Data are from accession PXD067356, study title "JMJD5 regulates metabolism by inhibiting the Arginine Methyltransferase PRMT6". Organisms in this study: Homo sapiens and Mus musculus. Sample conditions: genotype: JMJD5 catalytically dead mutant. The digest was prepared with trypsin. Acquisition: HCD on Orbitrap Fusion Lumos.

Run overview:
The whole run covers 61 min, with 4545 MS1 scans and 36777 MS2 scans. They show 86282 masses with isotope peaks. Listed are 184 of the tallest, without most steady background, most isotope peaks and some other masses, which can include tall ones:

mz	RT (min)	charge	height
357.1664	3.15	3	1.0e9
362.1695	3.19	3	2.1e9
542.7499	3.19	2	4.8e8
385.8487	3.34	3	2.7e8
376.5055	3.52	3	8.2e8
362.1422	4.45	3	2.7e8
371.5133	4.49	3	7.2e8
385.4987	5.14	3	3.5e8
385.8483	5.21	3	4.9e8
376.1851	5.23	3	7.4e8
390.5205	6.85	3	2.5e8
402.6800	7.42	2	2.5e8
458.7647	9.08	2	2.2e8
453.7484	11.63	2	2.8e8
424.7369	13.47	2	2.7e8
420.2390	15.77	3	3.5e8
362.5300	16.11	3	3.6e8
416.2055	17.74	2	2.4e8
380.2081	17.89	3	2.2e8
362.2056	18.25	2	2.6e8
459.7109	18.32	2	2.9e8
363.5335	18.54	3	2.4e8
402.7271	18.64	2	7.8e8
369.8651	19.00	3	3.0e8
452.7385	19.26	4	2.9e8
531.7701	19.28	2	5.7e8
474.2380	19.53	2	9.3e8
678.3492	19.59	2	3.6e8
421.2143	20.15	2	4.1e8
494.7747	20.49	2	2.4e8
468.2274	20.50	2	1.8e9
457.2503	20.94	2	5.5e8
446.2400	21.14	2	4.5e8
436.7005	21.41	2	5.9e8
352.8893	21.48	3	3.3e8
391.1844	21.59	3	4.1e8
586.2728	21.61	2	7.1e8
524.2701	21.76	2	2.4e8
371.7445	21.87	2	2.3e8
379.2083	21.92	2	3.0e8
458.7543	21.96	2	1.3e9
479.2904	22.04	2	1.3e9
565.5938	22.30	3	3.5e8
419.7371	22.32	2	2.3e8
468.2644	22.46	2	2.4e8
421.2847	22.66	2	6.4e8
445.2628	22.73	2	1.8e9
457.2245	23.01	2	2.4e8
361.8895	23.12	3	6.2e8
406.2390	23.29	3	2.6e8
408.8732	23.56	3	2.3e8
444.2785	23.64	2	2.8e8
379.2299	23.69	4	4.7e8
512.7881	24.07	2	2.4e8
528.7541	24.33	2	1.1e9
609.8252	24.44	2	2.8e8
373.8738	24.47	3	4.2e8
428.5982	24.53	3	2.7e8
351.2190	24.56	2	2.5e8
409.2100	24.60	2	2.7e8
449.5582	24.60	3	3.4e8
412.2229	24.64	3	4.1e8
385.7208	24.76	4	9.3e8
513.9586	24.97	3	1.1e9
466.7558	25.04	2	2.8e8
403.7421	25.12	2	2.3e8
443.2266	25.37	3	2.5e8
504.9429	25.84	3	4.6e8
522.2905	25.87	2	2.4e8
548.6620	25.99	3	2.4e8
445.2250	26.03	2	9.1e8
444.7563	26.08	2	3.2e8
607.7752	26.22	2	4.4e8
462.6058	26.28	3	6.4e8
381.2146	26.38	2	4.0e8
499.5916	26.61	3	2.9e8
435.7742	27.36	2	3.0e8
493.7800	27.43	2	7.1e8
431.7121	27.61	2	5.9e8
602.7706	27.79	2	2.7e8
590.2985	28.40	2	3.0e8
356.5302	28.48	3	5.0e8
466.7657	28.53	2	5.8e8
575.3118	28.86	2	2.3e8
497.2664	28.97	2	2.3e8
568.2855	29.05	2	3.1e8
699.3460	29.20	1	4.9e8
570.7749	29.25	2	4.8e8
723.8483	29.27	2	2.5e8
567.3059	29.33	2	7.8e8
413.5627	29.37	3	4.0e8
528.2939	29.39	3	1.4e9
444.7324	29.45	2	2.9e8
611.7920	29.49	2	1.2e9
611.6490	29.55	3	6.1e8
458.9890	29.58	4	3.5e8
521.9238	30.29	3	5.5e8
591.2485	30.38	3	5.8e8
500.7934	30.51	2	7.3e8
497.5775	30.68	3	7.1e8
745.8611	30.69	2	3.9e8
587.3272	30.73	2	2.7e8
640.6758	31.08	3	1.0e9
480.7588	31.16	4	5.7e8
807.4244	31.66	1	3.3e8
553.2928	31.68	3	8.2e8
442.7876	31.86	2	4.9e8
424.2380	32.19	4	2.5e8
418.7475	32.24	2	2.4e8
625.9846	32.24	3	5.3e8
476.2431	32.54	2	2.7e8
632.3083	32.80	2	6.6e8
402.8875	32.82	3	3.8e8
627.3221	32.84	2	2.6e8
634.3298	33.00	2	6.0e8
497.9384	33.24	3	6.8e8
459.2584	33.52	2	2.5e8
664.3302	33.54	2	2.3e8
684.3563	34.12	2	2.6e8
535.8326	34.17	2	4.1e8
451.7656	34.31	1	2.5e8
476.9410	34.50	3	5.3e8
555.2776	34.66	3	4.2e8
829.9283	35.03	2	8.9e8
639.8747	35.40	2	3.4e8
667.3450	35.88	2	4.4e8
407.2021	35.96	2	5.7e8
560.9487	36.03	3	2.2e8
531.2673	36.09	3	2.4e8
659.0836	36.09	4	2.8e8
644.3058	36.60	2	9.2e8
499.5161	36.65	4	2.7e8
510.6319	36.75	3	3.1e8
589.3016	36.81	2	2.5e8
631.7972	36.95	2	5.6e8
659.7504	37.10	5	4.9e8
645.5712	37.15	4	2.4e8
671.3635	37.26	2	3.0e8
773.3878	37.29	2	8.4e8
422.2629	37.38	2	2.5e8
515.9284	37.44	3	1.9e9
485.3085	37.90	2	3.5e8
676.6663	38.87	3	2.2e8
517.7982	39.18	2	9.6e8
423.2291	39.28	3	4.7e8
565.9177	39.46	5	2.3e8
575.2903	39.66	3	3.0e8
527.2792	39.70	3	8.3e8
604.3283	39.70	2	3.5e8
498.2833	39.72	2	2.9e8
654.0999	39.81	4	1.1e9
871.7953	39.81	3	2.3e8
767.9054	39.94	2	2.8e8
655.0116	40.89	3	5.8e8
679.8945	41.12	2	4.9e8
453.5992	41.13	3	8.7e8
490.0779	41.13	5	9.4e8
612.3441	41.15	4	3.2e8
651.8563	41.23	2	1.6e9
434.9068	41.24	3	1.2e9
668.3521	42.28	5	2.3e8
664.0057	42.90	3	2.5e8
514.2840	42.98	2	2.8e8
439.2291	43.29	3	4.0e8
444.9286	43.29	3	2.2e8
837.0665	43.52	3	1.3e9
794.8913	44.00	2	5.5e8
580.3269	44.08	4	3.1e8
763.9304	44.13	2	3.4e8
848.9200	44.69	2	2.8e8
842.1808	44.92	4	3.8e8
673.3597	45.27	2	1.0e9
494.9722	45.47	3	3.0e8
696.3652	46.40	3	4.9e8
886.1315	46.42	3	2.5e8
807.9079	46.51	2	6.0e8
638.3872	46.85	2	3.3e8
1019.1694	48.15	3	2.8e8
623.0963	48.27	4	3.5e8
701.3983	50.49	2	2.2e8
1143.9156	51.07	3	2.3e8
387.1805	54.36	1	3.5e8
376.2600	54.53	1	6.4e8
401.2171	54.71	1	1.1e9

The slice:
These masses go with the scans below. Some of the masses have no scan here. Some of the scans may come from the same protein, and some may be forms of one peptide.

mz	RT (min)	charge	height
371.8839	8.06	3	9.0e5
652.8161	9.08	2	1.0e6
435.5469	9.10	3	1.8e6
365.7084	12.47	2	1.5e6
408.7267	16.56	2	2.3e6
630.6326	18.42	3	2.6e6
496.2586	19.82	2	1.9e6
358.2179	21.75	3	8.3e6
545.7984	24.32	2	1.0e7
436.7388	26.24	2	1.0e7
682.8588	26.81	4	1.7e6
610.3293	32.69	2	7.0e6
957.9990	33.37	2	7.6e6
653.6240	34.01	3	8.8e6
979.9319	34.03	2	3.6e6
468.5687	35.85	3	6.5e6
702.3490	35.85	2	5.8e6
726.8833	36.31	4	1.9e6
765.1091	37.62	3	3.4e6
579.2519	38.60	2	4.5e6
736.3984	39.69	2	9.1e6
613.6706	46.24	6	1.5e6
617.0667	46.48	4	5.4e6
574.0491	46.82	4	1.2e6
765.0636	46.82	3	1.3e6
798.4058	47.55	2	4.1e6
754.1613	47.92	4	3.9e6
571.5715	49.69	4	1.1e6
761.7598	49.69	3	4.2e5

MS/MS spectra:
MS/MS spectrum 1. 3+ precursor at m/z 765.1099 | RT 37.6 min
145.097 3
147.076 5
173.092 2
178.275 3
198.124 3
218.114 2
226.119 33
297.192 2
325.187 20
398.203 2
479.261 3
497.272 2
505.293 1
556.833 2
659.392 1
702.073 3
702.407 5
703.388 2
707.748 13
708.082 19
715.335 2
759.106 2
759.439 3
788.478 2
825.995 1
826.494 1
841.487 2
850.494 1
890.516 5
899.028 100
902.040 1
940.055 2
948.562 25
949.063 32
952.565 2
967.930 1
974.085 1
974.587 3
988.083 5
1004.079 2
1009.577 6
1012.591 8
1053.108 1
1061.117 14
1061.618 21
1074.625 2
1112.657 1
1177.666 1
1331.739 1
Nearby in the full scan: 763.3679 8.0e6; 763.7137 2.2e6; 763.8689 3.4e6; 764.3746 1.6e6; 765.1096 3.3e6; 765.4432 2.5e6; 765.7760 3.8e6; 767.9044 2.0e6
Match: ATPQVPVLRGPPAPAPRVAVTAQ (confident)
From: Gamma-tubulin complex component 2 (TUBGCP2, Q9BSJ2)
Interpreted peaks:
145.097  a2
147.076  y1
173.092  b2
198.124  int. PQ-CO
218.114  y2
226.119  int. PQ
325.187  int. PQV
398.203  b4
479.261  b5-H2O
497.272  b5
505.293  y10++
707.748  y21+++
708.082  y21+++ 13C
759.106  p-H2O+++
759.439  p-NH3+++
841.487  y8
850.494  y17++
890.516  y18-NH3++
899.028  y18++
940.055  y19-NH3++
948.562  y19++
949.063  y19++ 13C
988.083  b20++
1004.079  y20-NH3++
1009.577  y10
1012.591  y20++
1061.117  y21++
1061.618  y21++ 13C
1177.666  y12
1331.739  y14

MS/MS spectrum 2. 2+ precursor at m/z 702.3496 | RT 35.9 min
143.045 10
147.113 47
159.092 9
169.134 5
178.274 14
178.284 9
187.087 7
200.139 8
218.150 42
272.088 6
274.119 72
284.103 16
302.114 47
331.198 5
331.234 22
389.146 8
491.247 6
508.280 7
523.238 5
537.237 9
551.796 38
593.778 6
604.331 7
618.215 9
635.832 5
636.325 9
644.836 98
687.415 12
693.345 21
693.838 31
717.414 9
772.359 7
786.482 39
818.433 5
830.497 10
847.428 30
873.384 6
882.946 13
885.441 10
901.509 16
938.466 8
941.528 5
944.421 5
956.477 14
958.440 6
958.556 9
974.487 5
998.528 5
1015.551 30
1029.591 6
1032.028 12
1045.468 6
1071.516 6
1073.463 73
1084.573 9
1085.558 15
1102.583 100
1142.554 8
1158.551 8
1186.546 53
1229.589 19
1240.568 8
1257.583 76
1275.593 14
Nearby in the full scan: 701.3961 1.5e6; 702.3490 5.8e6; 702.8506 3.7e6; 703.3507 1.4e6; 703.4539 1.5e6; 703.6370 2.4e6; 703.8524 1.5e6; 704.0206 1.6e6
Match: DWSNDVRAELAK (confident)
From: DNA-dependent protein kinase catalytic subunit (PRKDC, P78527)
Interpreted peaks:
147.113  y1
159.092  immonium W
200.139  y2-H2O
218.150  y2
274.119  a2
284.103  b2-H2O
302.114  b2
331.234  y3
389.146  b3
508.280  y9++
537.237  b9++
551.796  y10++
593.778  b10++
618.215  b5
635.832  y11-H2O++
636.325  y11-NH3++
644.836  y11++
687.415  y6
693.345  p-H2O++
693.838  p-NH3++
786.482  y7
873.384  b7
901.509  y8
944.421  b8
998.528  y9-NH3
1015.551  y9
1045.468  a9
1073.463  b9
1084.573  y10-H2O
1085.558  y10-NH3
1102.583  y10
1158.551  a10
1186.546  b10
1229.589  a11
1240.568  b11-NH3
1257.583  b11

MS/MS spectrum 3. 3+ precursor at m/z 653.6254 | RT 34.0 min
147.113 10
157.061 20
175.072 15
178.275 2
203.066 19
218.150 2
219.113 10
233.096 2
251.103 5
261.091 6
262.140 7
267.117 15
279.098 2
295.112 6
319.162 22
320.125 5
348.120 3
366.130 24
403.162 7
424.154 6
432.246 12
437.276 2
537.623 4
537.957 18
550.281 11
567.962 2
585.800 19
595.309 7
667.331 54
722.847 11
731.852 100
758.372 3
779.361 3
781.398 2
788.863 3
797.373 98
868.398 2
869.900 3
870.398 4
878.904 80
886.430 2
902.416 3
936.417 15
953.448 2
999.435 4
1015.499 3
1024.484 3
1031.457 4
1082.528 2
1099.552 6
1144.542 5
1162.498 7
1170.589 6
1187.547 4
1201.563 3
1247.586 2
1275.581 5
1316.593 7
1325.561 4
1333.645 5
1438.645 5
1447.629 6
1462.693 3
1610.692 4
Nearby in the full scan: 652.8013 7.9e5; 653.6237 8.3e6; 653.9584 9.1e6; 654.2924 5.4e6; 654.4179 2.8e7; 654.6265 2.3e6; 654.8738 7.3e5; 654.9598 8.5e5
Match: SDYMEYAGRQYYLGDK (confident)
From: UDP-N-acetylglucosamine transferase subunit ALG13 (ALG13, Q9NP73)
Interpreted peaks:
147.113  y1
175.072  a2
203.066  b2
233.096  int. ME-CO
251.103  int. DY-CO
261.091  int. ME
262.140  y2
267.117  int. YM-CO
279.098  int. DY
295.112  int. YM
319.162  y3
348.120  b3-H2O
366.130  b3
424.154  int. YME
432.246  y4
550.281  y9++
585.800  y10++
595.309  y5
667.331  y11++
722.847  y12-H2O++
731.852  y12++
758.372  y6
788.863  y13-NH3++
797.373  y13++
869.900  y14-H2O++
870.398  y14-NH3++
878.904  y14++
886.430  y7
936.417  y15++
1082.528  y9-NH3
1099.552  y9
1170.589  y10
1333.645  y11
1462.693  y12

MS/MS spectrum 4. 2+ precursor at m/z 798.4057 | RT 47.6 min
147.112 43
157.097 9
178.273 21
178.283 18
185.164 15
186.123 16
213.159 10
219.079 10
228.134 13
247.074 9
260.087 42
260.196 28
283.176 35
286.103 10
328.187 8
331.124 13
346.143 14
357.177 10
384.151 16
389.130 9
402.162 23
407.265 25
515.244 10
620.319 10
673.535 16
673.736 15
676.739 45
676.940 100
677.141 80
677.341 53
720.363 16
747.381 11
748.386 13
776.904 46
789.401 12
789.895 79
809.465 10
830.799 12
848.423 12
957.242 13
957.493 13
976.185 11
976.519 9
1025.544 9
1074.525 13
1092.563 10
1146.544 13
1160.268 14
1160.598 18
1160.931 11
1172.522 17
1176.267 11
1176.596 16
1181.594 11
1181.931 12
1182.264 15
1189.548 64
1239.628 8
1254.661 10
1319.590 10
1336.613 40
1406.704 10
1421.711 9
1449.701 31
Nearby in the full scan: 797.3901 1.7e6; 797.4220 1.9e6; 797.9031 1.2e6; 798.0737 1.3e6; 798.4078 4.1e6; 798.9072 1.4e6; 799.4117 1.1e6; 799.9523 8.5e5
Match: (carb)-IAEFSRTPEDFLK (probable)
From: Gamma-tubulin complex component 2 (TUBGCP2, Q9BSJ2)
Interpreted peaks:
147.112  y1
157.097  b1
228.134  b2
260.196  y2
357.177  b3
407.265  y3
620.319  y10++
720.363  y12++
747.381  b6
748.386  y6
789.401  p-H2O++
789.895  p-NH3++
848.423  b7
1074.525  b9
1092.563  y9
1172.522  b10-NH3
1189.548  b10
1239.628  y10
1319.590  b11-NH3
1336.613  b11
1421.711  y12-H2O
1449.701  b12

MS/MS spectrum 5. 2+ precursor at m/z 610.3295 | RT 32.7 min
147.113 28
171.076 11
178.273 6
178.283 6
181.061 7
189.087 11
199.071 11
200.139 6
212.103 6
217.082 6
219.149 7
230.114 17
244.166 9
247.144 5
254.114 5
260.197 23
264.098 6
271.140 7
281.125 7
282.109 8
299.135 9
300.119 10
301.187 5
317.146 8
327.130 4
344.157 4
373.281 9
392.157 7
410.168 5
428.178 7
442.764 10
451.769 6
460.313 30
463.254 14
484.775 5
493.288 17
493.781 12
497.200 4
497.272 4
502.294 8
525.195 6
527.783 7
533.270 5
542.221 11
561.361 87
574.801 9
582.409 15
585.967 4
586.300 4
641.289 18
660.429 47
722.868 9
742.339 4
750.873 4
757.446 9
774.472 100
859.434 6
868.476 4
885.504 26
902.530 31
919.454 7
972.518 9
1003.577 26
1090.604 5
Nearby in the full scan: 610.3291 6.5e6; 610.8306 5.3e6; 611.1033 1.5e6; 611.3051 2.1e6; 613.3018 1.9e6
Match: ESTQNVTSLLK (confident)
From: Sorting nexin-29 (SNX29, Q8TEQ0)
Interpreted peaks:
147.113  y1
189.087  a2
199.071  b2-H2O
212.103  int. TQ-H2O
217.082  b2
230.114  int. TQ
260.197  y2
299.135  int. STQ-H2O
300.119  b3-H2O
317.146  int. STQ
344.157  int. TQN
373.281  y3
428.178  b4-H2O
442.764  y8-H2O++
451.769  y8++
460.313  y4
493.288  y9-H2O++
493.781  y9-NH3++
502.294  y9++
542.221  b5-H2O
561.361  y5
641.289  b6-H2O
660.429  y6
742.339  b7-H2O
757.446  y7-NH3
774.472  y7
885.504  y8-NH3
902.530  y8
1003.577  y9
1090.604  y10

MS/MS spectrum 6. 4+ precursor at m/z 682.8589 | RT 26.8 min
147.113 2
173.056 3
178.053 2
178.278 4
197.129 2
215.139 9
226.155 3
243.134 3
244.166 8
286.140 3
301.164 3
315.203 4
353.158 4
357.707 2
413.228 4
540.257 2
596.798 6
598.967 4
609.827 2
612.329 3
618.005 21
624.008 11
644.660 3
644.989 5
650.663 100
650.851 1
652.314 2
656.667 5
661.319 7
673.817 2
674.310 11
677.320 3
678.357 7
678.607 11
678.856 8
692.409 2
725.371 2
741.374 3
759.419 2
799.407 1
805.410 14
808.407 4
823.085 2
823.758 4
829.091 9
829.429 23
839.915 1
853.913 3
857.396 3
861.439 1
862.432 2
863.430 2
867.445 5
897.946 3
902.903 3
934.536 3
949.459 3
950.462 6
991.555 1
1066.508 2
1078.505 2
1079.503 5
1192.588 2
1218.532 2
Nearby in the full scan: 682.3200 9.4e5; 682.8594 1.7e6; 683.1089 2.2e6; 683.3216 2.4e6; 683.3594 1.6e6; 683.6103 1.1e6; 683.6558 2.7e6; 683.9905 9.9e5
Match: ELPRPVLEGQQSERTPNNRPDAPK (probable)
From: U3 small nucleolar RNA-associated protein 14 homolog C (UTP14C, Q5TAP6) (or a close relative)
Interpreted peaks:
147.113  y1
215.139  a2
226.155  y2-H2O
243.134  b2
244.166  y2
315.203  y3
598.967  y16+++
678.357  p-H2O++++
678.607  p-NH3++++
678.856  p-NH3++++ 13C
692.409  b6
741.374  y13++
805.410  y14++
829.091  b22+++
829.429  y22+++
861.439  b23+++
897.946  y16++
934.536  b8
991.555  b9

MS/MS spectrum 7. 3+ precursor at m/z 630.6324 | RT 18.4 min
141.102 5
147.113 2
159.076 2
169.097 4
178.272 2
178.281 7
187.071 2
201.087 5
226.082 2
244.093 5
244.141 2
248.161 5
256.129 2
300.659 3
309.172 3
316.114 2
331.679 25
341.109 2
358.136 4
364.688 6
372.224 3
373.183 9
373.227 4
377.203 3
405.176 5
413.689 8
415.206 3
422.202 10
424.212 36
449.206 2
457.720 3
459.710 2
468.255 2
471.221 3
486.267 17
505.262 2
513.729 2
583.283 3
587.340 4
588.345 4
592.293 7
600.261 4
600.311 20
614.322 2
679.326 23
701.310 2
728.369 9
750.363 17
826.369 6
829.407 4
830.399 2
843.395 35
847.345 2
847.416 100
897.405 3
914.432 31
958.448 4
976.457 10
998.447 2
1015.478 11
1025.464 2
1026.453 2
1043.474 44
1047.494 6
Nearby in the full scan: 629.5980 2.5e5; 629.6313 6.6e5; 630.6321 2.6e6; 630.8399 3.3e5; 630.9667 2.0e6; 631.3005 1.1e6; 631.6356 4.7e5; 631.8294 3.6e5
Match: RSELNQDAEPASSQETK (confident)
From: U3 small nucleolar RNA-associated protein 14 homolog C (UTP14C, Q5TAP6)
Interpreted peaks:
141.102  int. PA-CO
147.113  y1
159.076  int. AS
169.097  int. PA
187.071  int. DA
201.087  int. AE
244.093  int. QD
244.141  b2
248.161  y2
256.129  int. PAS
300.659  b5++
316.114  int. DAE
358.136  int. NQD
364.688  b6++
373.183  b3
377.203  y3
413.689  b7-NH3++
415.206  y8-H2O++
422.202  b7++
424.212  y8++
449.206  b8-NH3++
457.720  b8++
468.255  b4-H2O
471.221  int. LNQD
486.267  b4
505.262  y4
513.729  b9-NH3++
583.283  b5-NH3
592.293  y5
600.261  int. PASSQE
600.311  b5
679.326  y6
728.369  b6
750.363  y7
826.369  b7-NH3
829.407  y8-H2O
843.395  b7
847.416  y8
897.405  b8-NH3
914.432  b8
958.448  y9-H2O
976.457  y9
1015.478  a9
1025.464  b9-H2O
1026.453  b9-NH3
1043.474  b9
1047.494  y10

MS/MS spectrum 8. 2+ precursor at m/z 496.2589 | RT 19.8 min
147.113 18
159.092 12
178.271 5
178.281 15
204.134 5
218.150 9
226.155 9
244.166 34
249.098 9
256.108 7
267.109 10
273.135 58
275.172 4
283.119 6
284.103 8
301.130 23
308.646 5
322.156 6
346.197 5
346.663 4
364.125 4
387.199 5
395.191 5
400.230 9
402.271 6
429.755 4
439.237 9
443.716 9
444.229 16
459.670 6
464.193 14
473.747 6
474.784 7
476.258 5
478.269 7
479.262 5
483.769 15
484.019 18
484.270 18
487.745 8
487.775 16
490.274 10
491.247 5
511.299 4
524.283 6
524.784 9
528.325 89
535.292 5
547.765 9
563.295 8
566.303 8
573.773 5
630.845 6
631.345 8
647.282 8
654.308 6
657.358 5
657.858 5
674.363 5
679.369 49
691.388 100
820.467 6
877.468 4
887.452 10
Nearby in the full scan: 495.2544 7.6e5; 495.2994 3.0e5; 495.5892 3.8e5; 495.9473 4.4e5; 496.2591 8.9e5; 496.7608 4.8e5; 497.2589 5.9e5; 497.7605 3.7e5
Match: NWYPRQK (confident)
From: DNA-dependent protein kinase catalytic subunit (PRKDC, P78527)
Interpreted peaks:
147.113  y1
159.092  immonium W
273.135  a2
275.172  y2
283.119  b2-H2O
284.103  b2-NH3
301.130  b2
346.197  y5++
439.237  y6++
464.193  b3
487.745  p-NH3++
511.299  y4-NH3
528.325  y4
674.363  y5-NH3
691.388  y5
877.468  y6

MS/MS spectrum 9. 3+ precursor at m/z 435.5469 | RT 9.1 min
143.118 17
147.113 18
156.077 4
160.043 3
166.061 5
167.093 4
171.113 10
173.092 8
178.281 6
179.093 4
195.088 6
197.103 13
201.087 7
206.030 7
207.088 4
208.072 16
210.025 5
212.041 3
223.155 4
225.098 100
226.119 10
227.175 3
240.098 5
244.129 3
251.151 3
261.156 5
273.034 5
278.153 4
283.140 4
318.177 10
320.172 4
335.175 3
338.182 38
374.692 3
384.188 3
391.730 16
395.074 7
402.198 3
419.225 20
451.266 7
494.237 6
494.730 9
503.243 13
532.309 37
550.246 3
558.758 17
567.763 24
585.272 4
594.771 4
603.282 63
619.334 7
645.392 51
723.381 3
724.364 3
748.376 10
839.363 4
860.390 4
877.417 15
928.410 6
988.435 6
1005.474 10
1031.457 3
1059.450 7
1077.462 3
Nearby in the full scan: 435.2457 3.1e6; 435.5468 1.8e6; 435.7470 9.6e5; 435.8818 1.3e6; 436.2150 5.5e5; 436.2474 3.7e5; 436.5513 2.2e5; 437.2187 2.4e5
Match: VAEQEERQGMK (confident)
From: Sorting nexin-29 (SNX29, Q8TEQ0)
Interpreted peaks:
143.118  a2
147.113  y1
171.113  b2
278.153  y2
335.175  y3
374.692  y6++
494.237  y8-H2O++
494.730  y8-NH3++
503.243  y8++
558.758  y9-H2O++
567.763  y9++
594.771  y10-NH3++
603.282  y10++
619.334  y5
748.376  y6
860.390  y7-NH3
877.417  y7
1005.474  y8
Likely co-fragmented peptide: SHIITGNK, 2+, precursor 435.25. Ions: b2 225.098, y2 261.156, y3 318.177, b3 338.182, y4 419.225, b4 451.266, y5 532.309, y6 645.392, b7 723.381

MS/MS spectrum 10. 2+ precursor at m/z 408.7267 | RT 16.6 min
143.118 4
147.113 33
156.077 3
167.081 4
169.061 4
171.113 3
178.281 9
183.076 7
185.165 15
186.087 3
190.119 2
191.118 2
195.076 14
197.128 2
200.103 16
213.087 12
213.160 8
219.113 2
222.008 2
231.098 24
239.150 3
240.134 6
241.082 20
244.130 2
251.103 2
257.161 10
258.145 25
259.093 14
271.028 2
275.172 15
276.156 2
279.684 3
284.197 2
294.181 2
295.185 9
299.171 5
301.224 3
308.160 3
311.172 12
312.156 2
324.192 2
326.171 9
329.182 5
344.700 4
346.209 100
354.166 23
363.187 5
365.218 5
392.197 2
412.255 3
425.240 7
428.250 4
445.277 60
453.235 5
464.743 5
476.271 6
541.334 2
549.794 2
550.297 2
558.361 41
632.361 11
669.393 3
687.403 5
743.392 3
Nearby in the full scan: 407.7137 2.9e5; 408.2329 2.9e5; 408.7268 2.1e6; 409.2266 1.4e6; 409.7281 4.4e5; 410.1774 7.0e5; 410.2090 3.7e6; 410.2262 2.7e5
Match: EELVAQK (confident)
From: Genetic suppressor element 1 (GSE1, Q14687)
Interpreted peaks:
143.118  int. VA-CO
147.113  y1
171.113  int. VA
185.165  int. LV-CO
200.103  int. AQ
213.160  int. LV
231.098  a2
241.082  b2-H2O
257.161  y2-H2O
258.145  y2-NH3
259.093  b2
275.172  y2
279.684  y5++
284.197  int. LVA
299.171  int. VAQ
329.182  y3-NH3
346.209  y3
354.166  b3-H2O
412.255  int. LVAQ
428.250  y4-NH3
445.277  y4
453.235  b4-H2O
541.334  y5-NH3
558.361  y5
669.393  y6-H2O
687.403  y6

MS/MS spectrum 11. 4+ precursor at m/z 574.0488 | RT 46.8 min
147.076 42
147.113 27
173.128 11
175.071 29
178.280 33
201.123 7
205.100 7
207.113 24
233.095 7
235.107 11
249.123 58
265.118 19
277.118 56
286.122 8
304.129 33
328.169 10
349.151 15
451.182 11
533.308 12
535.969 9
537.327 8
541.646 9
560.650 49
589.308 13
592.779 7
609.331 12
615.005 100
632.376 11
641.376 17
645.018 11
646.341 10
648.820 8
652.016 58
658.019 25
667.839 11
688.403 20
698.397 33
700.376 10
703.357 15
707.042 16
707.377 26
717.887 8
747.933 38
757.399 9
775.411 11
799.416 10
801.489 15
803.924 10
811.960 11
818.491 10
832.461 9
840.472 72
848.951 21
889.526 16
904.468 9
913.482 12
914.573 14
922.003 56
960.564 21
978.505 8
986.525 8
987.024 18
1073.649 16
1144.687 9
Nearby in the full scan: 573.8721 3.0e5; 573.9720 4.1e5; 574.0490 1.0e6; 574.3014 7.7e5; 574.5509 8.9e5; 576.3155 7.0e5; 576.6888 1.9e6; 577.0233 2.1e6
Match: SSFEYGQVNHALAAAMRTLVK (confident)
From: Gamma-tubulin complex component 2 (TUBGCP2, Q9BSJ2)
Interpreted peaks:
147.076  a2
147.113  y1
175.071  b2
207.113  int. SF-CO
235.107  int. SF
249.123  int. FE-CO
277.118  int. FE
304.129  b3-H2O
349.151  int. YGQ
451.182  b4
537.327  y10++
541.646  y15+++
560.650  y16+++
615.005  y17+++
632.376  y12-H2O++
641.376  y12++
658.019  y18+++
698.397  y13++
707.042  y19+++
707.377  y19+++ 13C
747.933  y14++
811.960  y15++
818.491  y7
840.472  y16++
889.526  y8
913.482  y17-NH3++
922.003  y17++
960.564  y9
986.525  y18++
987.024  y18++ 13C
1073.649  y10
1144.687  y11

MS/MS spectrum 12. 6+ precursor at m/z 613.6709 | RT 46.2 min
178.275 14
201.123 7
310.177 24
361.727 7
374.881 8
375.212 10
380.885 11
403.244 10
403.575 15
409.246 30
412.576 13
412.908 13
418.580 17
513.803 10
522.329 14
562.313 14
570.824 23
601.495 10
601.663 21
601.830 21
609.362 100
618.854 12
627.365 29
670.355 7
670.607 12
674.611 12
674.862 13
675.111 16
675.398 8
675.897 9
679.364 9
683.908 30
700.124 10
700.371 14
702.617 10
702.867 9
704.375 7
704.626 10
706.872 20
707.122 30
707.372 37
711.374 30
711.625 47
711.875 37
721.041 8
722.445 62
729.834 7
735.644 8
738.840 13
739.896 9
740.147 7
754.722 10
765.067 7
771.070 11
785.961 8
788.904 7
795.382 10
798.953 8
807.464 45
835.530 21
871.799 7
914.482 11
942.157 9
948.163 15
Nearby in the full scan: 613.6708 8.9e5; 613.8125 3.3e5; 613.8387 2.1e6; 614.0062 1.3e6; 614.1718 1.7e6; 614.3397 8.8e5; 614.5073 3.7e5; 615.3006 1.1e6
Match: QLHRAGLLHNILPSQSTDLHHSVGTELLSLVYK (probable)
From: DNA-dependent protein kinase catalytic subunit (PRKDC, P78527)
Interpreted peaks:
201.123  int. LS
310.177  y2
361.727  y6++
380.885  b10+++
409.246  y3
418.580  b11+++
513.803  b9++
522.329  y4
562.313  b10-NH3++
570.824  b10++
609.362  y5
618.854  b11-NH3++
627.365  b11++
675.398  b12-NH3++
675.897  b12-NH3++ 13C
683.908  b12++
722.445  y6
771.070  y21+++
835.530  y7
948.163  b26+++

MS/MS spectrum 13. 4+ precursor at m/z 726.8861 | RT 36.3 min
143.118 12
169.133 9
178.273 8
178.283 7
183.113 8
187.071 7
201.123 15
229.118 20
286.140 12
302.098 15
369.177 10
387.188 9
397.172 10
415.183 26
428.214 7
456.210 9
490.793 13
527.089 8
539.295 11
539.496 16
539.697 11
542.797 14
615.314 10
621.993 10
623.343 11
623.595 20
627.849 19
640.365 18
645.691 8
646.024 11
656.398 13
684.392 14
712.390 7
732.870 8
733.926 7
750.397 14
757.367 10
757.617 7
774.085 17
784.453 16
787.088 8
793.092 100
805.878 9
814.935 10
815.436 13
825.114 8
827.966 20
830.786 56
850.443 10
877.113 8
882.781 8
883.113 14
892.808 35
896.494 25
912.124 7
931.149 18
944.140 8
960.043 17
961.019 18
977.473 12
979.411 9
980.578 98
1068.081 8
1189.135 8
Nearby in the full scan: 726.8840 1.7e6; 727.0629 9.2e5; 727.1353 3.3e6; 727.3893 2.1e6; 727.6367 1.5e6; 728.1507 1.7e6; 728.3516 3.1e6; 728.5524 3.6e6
Match: LDGELGGQTLEHSTVLGLPAGAEERARK (confident)
From: Gamma-tubulin complex component 2 (TUBGCP2, Q9BSJ2)
Interpreted peaks:
187.071  int. GE
201.123  a2
229.118  b2
286.140  b3
302.098  int. DGE
387.188  a4
397.172  b4-H2O
415.183  b4
542.797  y10++
627.849  y12++
684.392  y13++
712.390  y20+++
733.926  y14++
774.085  y22+++
784.453  y15++
793.092  y23+++
827.966  y16++
830.786  y24+++
892.808  y26+++
896.494  y17++
931.149  y27+++
961.019  y18++
1068.081  y20++
1189.135  y23++

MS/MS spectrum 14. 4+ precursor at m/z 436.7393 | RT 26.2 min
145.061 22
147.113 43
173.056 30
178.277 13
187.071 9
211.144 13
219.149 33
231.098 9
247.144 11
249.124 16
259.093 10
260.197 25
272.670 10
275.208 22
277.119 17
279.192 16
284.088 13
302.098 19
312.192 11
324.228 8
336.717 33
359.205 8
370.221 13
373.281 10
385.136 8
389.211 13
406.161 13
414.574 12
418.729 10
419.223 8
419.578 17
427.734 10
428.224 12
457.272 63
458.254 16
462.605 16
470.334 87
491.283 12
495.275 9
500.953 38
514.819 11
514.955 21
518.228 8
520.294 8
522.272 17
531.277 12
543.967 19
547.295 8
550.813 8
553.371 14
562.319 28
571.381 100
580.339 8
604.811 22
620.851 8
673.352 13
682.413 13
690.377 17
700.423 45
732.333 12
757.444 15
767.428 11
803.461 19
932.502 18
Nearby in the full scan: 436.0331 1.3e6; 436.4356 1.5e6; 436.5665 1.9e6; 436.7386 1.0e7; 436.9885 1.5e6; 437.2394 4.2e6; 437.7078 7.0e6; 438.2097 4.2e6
Match: no reliable match

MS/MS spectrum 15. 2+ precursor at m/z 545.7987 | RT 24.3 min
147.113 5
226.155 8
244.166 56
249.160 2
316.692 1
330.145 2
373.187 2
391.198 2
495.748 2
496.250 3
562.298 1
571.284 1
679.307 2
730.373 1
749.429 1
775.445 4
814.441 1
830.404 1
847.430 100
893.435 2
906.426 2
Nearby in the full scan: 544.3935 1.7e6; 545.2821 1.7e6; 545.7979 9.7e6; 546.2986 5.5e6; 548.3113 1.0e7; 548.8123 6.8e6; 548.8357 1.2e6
Match: YLERLGDPK (confident)
From: UDP-N-acetylglucosamine transferase subunit ALG13 (ALG13, Q9NP73)
Interpreted peaks:
147.113  y1
226.155  y2-H2O
244.166  y2
249.160  a2
562.298  b4
814.441  y7
830.404  b7-NH3
847.430  b7

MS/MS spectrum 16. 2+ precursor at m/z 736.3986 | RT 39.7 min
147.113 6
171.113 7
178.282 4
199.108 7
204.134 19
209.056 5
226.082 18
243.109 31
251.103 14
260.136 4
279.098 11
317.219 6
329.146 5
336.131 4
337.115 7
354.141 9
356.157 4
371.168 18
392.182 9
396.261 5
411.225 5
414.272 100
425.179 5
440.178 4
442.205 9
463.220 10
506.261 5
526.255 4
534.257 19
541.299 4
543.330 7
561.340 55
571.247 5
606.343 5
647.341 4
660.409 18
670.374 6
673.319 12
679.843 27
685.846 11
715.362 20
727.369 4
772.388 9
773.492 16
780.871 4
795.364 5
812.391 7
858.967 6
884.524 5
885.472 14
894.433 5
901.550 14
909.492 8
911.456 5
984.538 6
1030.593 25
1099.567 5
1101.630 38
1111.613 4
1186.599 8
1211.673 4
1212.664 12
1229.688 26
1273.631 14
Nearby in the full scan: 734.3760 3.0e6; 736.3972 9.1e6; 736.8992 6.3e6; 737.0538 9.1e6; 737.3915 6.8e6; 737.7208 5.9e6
Match: NQQAEQLVFPLGK (confident)
From: U3 small nucleolar RNA-associated protein 14 homolog C (UTP14C, Q5TAP6)
Interpreted peaks:
147.113  y1
171.113  int. LG
204.134  y2
226.082  b2-NH3
243.109  b2
317.219  y3
329.146  int. QAE
354.141  b3-NH3
371.168  b3
396.261  y4-H2O
414.272  y4
425.179  b4-NH3
442.205  b4
561.340  y5
571.247  b5
606.343  y11-H2O++
660.409  y6
670.374  y12-H2O++
773.492  y7
795.364  b7-NH3
812.391  b7
884.524  y8-NH3
894.433  b8-NH3
901.550  y8
911.456  b8
1030.593  y9
1101.630  y10
1211.673  y11-H2O
1212.664  y11-NH3
1229.688  y11
Likely co-fragmented peptide: TPSSDVLVFDYTK, 2+, precursor 736.37. Ions: b2 199.108, y3 411.225, y5 673.319, y6 772.388, y7 885.472, y8 984.538, y9 1099.567, y10 1186.599, y11 1273.631

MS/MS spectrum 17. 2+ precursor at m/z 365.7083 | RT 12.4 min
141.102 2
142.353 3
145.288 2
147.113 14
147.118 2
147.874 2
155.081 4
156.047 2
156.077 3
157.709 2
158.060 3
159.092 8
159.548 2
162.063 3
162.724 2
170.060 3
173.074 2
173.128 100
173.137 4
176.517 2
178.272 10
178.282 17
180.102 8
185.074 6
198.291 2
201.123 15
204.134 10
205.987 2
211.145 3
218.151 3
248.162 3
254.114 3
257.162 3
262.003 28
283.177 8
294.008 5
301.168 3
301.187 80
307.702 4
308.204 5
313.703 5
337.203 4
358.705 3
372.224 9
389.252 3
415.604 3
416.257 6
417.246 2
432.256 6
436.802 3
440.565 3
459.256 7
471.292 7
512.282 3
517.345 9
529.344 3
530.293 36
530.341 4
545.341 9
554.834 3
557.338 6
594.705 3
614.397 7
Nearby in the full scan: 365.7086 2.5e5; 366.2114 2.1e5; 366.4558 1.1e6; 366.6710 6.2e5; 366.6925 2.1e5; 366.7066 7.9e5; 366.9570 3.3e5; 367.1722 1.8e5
Match: SIASAPGK (confident)
From: UDP-N-acetylglucosamine transferase subunit ALG13 (ALG13, Q9NP73)
Interpreted peaks:
147.113  y1
155.081  int. PG
173.128  a2
201.123  b2
204.134  y2
283.177  y3-H2O
301.187  y3
372.224  y4
459.256  y5
512.282  y6-H2O
530.293  y6

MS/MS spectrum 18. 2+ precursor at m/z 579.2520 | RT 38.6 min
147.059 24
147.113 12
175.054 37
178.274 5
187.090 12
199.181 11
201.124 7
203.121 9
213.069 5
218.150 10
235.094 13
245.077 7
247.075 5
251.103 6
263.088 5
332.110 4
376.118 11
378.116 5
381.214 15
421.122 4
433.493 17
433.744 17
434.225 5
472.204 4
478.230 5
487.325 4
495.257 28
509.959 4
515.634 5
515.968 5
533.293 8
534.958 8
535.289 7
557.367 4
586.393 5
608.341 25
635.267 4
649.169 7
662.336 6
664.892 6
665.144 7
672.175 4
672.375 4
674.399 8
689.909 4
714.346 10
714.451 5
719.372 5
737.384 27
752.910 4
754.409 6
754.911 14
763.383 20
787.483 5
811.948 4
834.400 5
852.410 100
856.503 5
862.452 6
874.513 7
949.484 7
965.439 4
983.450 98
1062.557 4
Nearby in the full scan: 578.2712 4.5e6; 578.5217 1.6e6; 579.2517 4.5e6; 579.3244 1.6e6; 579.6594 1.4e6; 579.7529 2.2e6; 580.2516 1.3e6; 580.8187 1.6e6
Match: no peptide assigned

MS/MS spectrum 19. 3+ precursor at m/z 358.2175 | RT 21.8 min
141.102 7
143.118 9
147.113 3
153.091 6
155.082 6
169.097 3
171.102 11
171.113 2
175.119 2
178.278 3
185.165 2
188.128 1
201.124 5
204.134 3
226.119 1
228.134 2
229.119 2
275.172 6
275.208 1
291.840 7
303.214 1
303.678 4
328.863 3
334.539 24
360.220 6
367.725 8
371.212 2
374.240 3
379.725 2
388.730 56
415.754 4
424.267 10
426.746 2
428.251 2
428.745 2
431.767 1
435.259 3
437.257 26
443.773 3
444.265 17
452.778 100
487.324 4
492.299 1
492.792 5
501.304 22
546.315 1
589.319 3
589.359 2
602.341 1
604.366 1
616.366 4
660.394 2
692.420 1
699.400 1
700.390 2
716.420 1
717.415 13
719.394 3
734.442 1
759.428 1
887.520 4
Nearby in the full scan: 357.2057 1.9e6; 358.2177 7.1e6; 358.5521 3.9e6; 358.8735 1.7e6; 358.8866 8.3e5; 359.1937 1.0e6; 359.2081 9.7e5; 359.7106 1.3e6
Match: APGLGAFRRK (confident)
From: DNA-dependent protein kinase catalytic subunit (PRKDC, P78527)
Interpreted peaks:
141.102  a2
143.118  int. GL-CO
147.113  y1
155.082  int. PG
169.097  b2
171.113  int. GL
226.119  b3
228.134  int. GLG
303.214  y2
334.539  y9+++
367.725  y6++
415.754  y7-NH3++
424.267  y7++
444.265  y8-NH3++
452.778  y8++
492.792  y9-NH3++
501.304  y9++
589.359  y4-NH3
660.394  y5-NH3
717.415  y6-NH3
734.442  y6
887.520  y8-NH3

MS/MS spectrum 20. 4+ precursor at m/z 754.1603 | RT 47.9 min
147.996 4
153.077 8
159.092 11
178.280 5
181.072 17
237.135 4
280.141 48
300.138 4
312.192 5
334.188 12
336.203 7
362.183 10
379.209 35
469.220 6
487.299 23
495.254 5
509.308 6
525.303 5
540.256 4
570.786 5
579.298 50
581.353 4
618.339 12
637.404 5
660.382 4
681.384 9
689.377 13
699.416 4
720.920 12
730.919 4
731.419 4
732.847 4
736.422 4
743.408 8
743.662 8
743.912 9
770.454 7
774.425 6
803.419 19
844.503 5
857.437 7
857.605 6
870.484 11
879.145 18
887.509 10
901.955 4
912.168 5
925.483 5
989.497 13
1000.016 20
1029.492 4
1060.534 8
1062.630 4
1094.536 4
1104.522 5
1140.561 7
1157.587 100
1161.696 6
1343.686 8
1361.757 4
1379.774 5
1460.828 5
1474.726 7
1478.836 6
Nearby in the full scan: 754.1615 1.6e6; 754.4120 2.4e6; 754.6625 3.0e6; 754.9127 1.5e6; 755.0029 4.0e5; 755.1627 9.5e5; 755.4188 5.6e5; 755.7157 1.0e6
Match: (carb)-HVVPLANLKPVTQVMSVPAWNAMPSRK (probable)
From: UDP-N-acetylglucosamine transferase subunit ALG13 (ALG13, Q9NP73)
Interpreted peaks:
153.077  a1
159.092  immonium W
181.072  b1
280.141  b2
300.138  int. AMP
379.209  b3
469.220  int. PAWN
487.299  y4
495.254  y8++
509.308  int. PLANL
525.303  int. PVTQV
540.256  int. PAWNA
570.786  y10-NH3++
579.298  y10++
618.339  y5
637.404  int. PLANLK
660.382  b6
689.377  y6
720.920  b13++
770.454  b14++
774.425  b7
803.419  y7
870.484  b8-NH3
879.145  y24+++
887.509  b8
901.955  y16++
912.168  y25+++
989.497  y8
1000.016  y18++
1060.534  y9
1140.561  y10-NH3
1157.587  y10
1343.686  y12
1474.726  y13

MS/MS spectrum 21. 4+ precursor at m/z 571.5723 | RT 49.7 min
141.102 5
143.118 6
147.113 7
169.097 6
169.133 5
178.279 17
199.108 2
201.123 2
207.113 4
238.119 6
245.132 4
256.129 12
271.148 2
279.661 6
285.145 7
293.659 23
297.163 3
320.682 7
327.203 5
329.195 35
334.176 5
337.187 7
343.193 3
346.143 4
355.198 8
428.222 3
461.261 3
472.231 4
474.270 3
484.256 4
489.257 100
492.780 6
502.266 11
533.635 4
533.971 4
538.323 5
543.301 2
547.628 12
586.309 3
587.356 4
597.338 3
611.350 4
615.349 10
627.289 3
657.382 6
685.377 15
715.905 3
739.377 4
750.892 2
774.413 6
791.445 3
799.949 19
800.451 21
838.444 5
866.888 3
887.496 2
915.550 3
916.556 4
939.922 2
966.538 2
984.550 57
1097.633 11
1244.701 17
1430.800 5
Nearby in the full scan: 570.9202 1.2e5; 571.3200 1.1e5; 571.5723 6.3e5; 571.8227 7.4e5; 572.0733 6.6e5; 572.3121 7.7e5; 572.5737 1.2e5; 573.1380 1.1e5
Match: FRANPVPASVFLPLYHDLVK (confident)
From: Protein FAM161A (FAM161A, Q3B820)
Interpreted peaks:
141.102  int. PA-CO
147.113  y1
169.097  int. PA
238.119  int. PAS-H2O
245.132  b4++
256.129  int. PAS
285.145  b5-NH3++
293.659  b5++
334.176  int. SVF
343.193  b6++
355.198  int. VPAS
461.261  a4
472.231  b4-NH3
489.257  b4
492.780  y8++
502.266  int. PASVF
533.635  y14+++
533.971  y14+++ 13C
586.309  b5
611.350  y5
615.349  int. PASVFL
657.382  a6
685.377  b6
715.905  y12++
739.377  int. PLYHDL
774.413  y6
799.949  y14++
800.451  y14++ 13C
887.496  y7
966.538  y8-H2O
984.550  y8
1097.633  y9
1244.701  y10
1430.800  y12

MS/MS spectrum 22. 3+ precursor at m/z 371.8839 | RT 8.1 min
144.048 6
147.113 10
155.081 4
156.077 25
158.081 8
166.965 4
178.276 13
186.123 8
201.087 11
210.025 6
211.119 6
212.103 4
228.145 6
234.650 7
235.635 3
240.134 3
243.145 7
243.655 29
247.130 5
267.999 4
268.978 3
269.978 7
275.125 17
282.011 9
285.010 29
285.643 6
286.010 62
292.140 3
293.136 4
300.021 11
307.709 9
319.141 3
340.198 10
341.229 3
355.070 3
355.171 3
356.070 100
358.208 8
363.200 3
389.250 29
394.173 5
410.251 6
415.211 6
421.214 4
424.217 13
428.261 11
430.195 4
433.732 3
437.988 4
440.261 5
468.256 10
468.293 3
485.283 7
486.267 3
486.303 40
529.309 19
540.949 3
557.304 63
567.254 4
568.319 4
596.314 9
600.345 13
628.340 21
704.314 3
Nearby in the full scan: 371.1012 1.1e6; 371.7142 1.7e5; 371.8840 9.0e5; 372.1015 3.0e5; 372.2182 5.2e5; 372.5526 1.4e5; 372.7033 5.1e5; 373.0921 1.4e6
Match: ARLSEAPGGKK (confident)
From: Genetic suppressor element 1 (GSE1, Q14687)
Interpreted peaks:
147.113  y1
211.119  b2-NH3
212.103  int. PGG
228.145  b2
243.145  int. GGK
243.655  y5++
340.198  int. PGGK
341.229  b3
363.200  b7++
389.250  y4
410.251  b4-H2O
428.261  b4
486.267  int. RLSE
486.303  y5
529.309  a5
557.304  b5
600.345  a6
628.340  b6

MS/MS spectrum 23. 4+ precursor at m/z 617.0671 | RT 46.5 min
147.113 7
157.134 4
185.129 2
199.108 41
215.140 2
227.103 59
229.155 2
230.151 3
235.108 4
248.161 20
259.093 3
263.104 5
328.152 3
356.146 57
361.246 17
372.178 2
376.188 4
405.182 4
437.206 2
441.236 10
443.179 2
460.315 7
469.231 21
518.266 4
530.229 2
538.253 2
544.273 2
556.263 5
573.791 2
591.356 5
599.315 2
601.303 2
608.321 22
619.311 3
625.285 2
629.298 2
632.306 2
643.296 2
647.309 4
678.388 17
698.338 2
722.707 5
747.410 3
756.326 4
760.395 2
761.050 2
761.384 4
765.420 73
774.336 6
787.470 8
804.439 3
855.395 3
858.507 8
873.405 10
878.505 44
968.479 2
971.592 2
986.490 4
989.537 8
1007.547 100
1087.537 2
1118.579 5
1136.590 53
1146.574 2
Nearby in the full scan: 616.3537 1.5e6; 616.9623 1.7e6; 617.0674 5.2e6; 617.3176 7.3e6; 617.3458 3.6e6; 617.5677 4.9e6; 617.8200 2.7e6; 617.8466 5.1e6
Match: ALDPEIYRNVEFDVWLDSRK (possible)
From: UDP-N-acetylglucosamine transferase subunit ALG13 (ALG13, Q9NP73), if the peptide is right
Interpreted peaks:
147.113  y1
157.134  a2
185.129  b2
722.707  y17+++
761.050  y18+++
761.384  y18+++ 13C
804.439  y6
Likely co-fragmented peptide: DFLAGGIAAAISK, 2+, precursor 617.34. Ions: b2 263.104, b3 376.188, y9 787.470, y10 858.507, y11 971.592

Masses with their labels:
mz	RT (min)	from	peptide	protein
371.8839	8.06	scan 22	ARLSEAPGGKK	GSE1
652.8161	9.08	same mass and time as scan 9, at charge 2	VAEQEERQGMK	SNX29
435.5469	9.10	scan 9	VAEQEERQGMK	SNX29
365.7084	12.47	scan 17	SIASAPGK	ALG13
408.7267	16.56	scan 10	EELVAQK	GSE1
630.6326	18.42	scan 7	RSELNQDAEPASSQETK	UTP14C
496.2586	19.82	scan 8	NWYPRQK	PRKDC
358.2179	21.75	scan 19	APGLGAFRRK	PRKDC
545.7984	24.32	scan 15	YLERLGDPK	ALG13
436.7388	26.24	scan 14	unknown	-
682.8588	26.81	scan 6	ELPRPVLEGQQSERTPNNRPDAPK	UTP14C (or a close relative)
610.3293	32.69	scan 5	ESTQNVTSLLK	SNX29
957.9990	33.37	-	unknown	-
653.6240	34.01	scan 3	SDYMEYAGRQYYLGDK	ALG13
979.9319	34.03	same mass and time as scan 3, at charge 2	SDYMEYAGRQYYLGDK	ALG13
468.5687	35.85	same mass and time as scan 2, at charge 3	DWSNDVRAELAK	PRKDC
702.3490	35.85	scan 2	DWSNDVRAELAK	PRKDC
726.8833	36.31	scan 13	LDGELGGQTLEHSTVLGLPAGAEERARK	TUBGCP2
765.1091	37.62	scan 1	ATPQVPVLRGPPAPAPRVAVTAQ	TUBGCP2
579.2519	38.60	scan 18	unknown	-
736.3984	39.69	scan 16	NQQAEQLVFPLGK	UTP14C
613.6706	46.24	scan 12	QLHRAGLLHNILPSQSTDLHHSVGTELLSLVYK	PRKDC
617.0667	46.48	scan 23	ALDPEIYRNVEFDVWLDSRK (uncertain)	ALG13, if the peptide is right
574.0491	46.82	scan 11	SSFEYGQVNHALAAAMRTLVK	TUBGCP2
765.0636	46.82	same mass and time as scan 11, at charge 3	SSFEYGQVNHALAAAMRTLVK	TUBGCP2
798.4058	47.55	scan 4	(carb)-IAEFSRTPEDFLK	TUBGCP2
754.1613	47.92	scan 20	(carb)-HVVPLANLKPVTQVMSVPAWNAMPSRK	ALG13
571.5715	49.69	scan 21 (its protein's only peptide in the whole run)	FRANPVPASVFLPLYHDLVK	FAM161A (rests on one peptide)
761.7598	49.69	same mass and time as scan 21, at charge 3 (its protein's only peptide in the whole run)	FRANPVPASVFLPLYHDLVK	FAM161A (rests on one peptide)

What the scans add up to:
- Scans 1, 4, 11 and 13: 4 peptides of Gamma-tubulin complex component 2 (TUBGCP2, Q9BSJ2). These scans cover residues 53-65, 281-301, 771-798 and 880-902 of its 902 residues.
- Scans 2, 8, 12 and 19: 4 peptides of DNA-dependent protein kinase catalytic subunit (PRKDC, P78527). These scans cover residues 1457-1489, 3587-3598, 3622-3631 and 4037-4043 of its 4128 residues.
- Scans 3, 15, 17 and 20: 4 peptides of UDP-N-acetylglucosamine transferase subunit ALG13 (ALG13, Q9NP73). These scans cover residues 138-145, 287-295, 483-498 and 535-561 of its 1137 residues. Scan 23 may belong here too.
- Scans 5 and 9: 2 peptides of Sorting nexin-29 (SNX29, Q8TEQ0). These scans cover residues 198-208 and 516-526 of its 813 residues.
- Scans 6, 7 and 16: 3 peptides of U3 small nucleolar RNA-associated protein 14 homolog C (UTP14C, Q5TAP6). These scans cover residues 150-162, 431-447 and 525-548 of its 766 residues. 1 of the peptides could also come from a close relative.
- Scans 10 and 22: 2 peptides of Genetic suppressor element 1 (GSE1, Q14687). These scans cover residues 808-814 and 974-984 of its 1217 residues.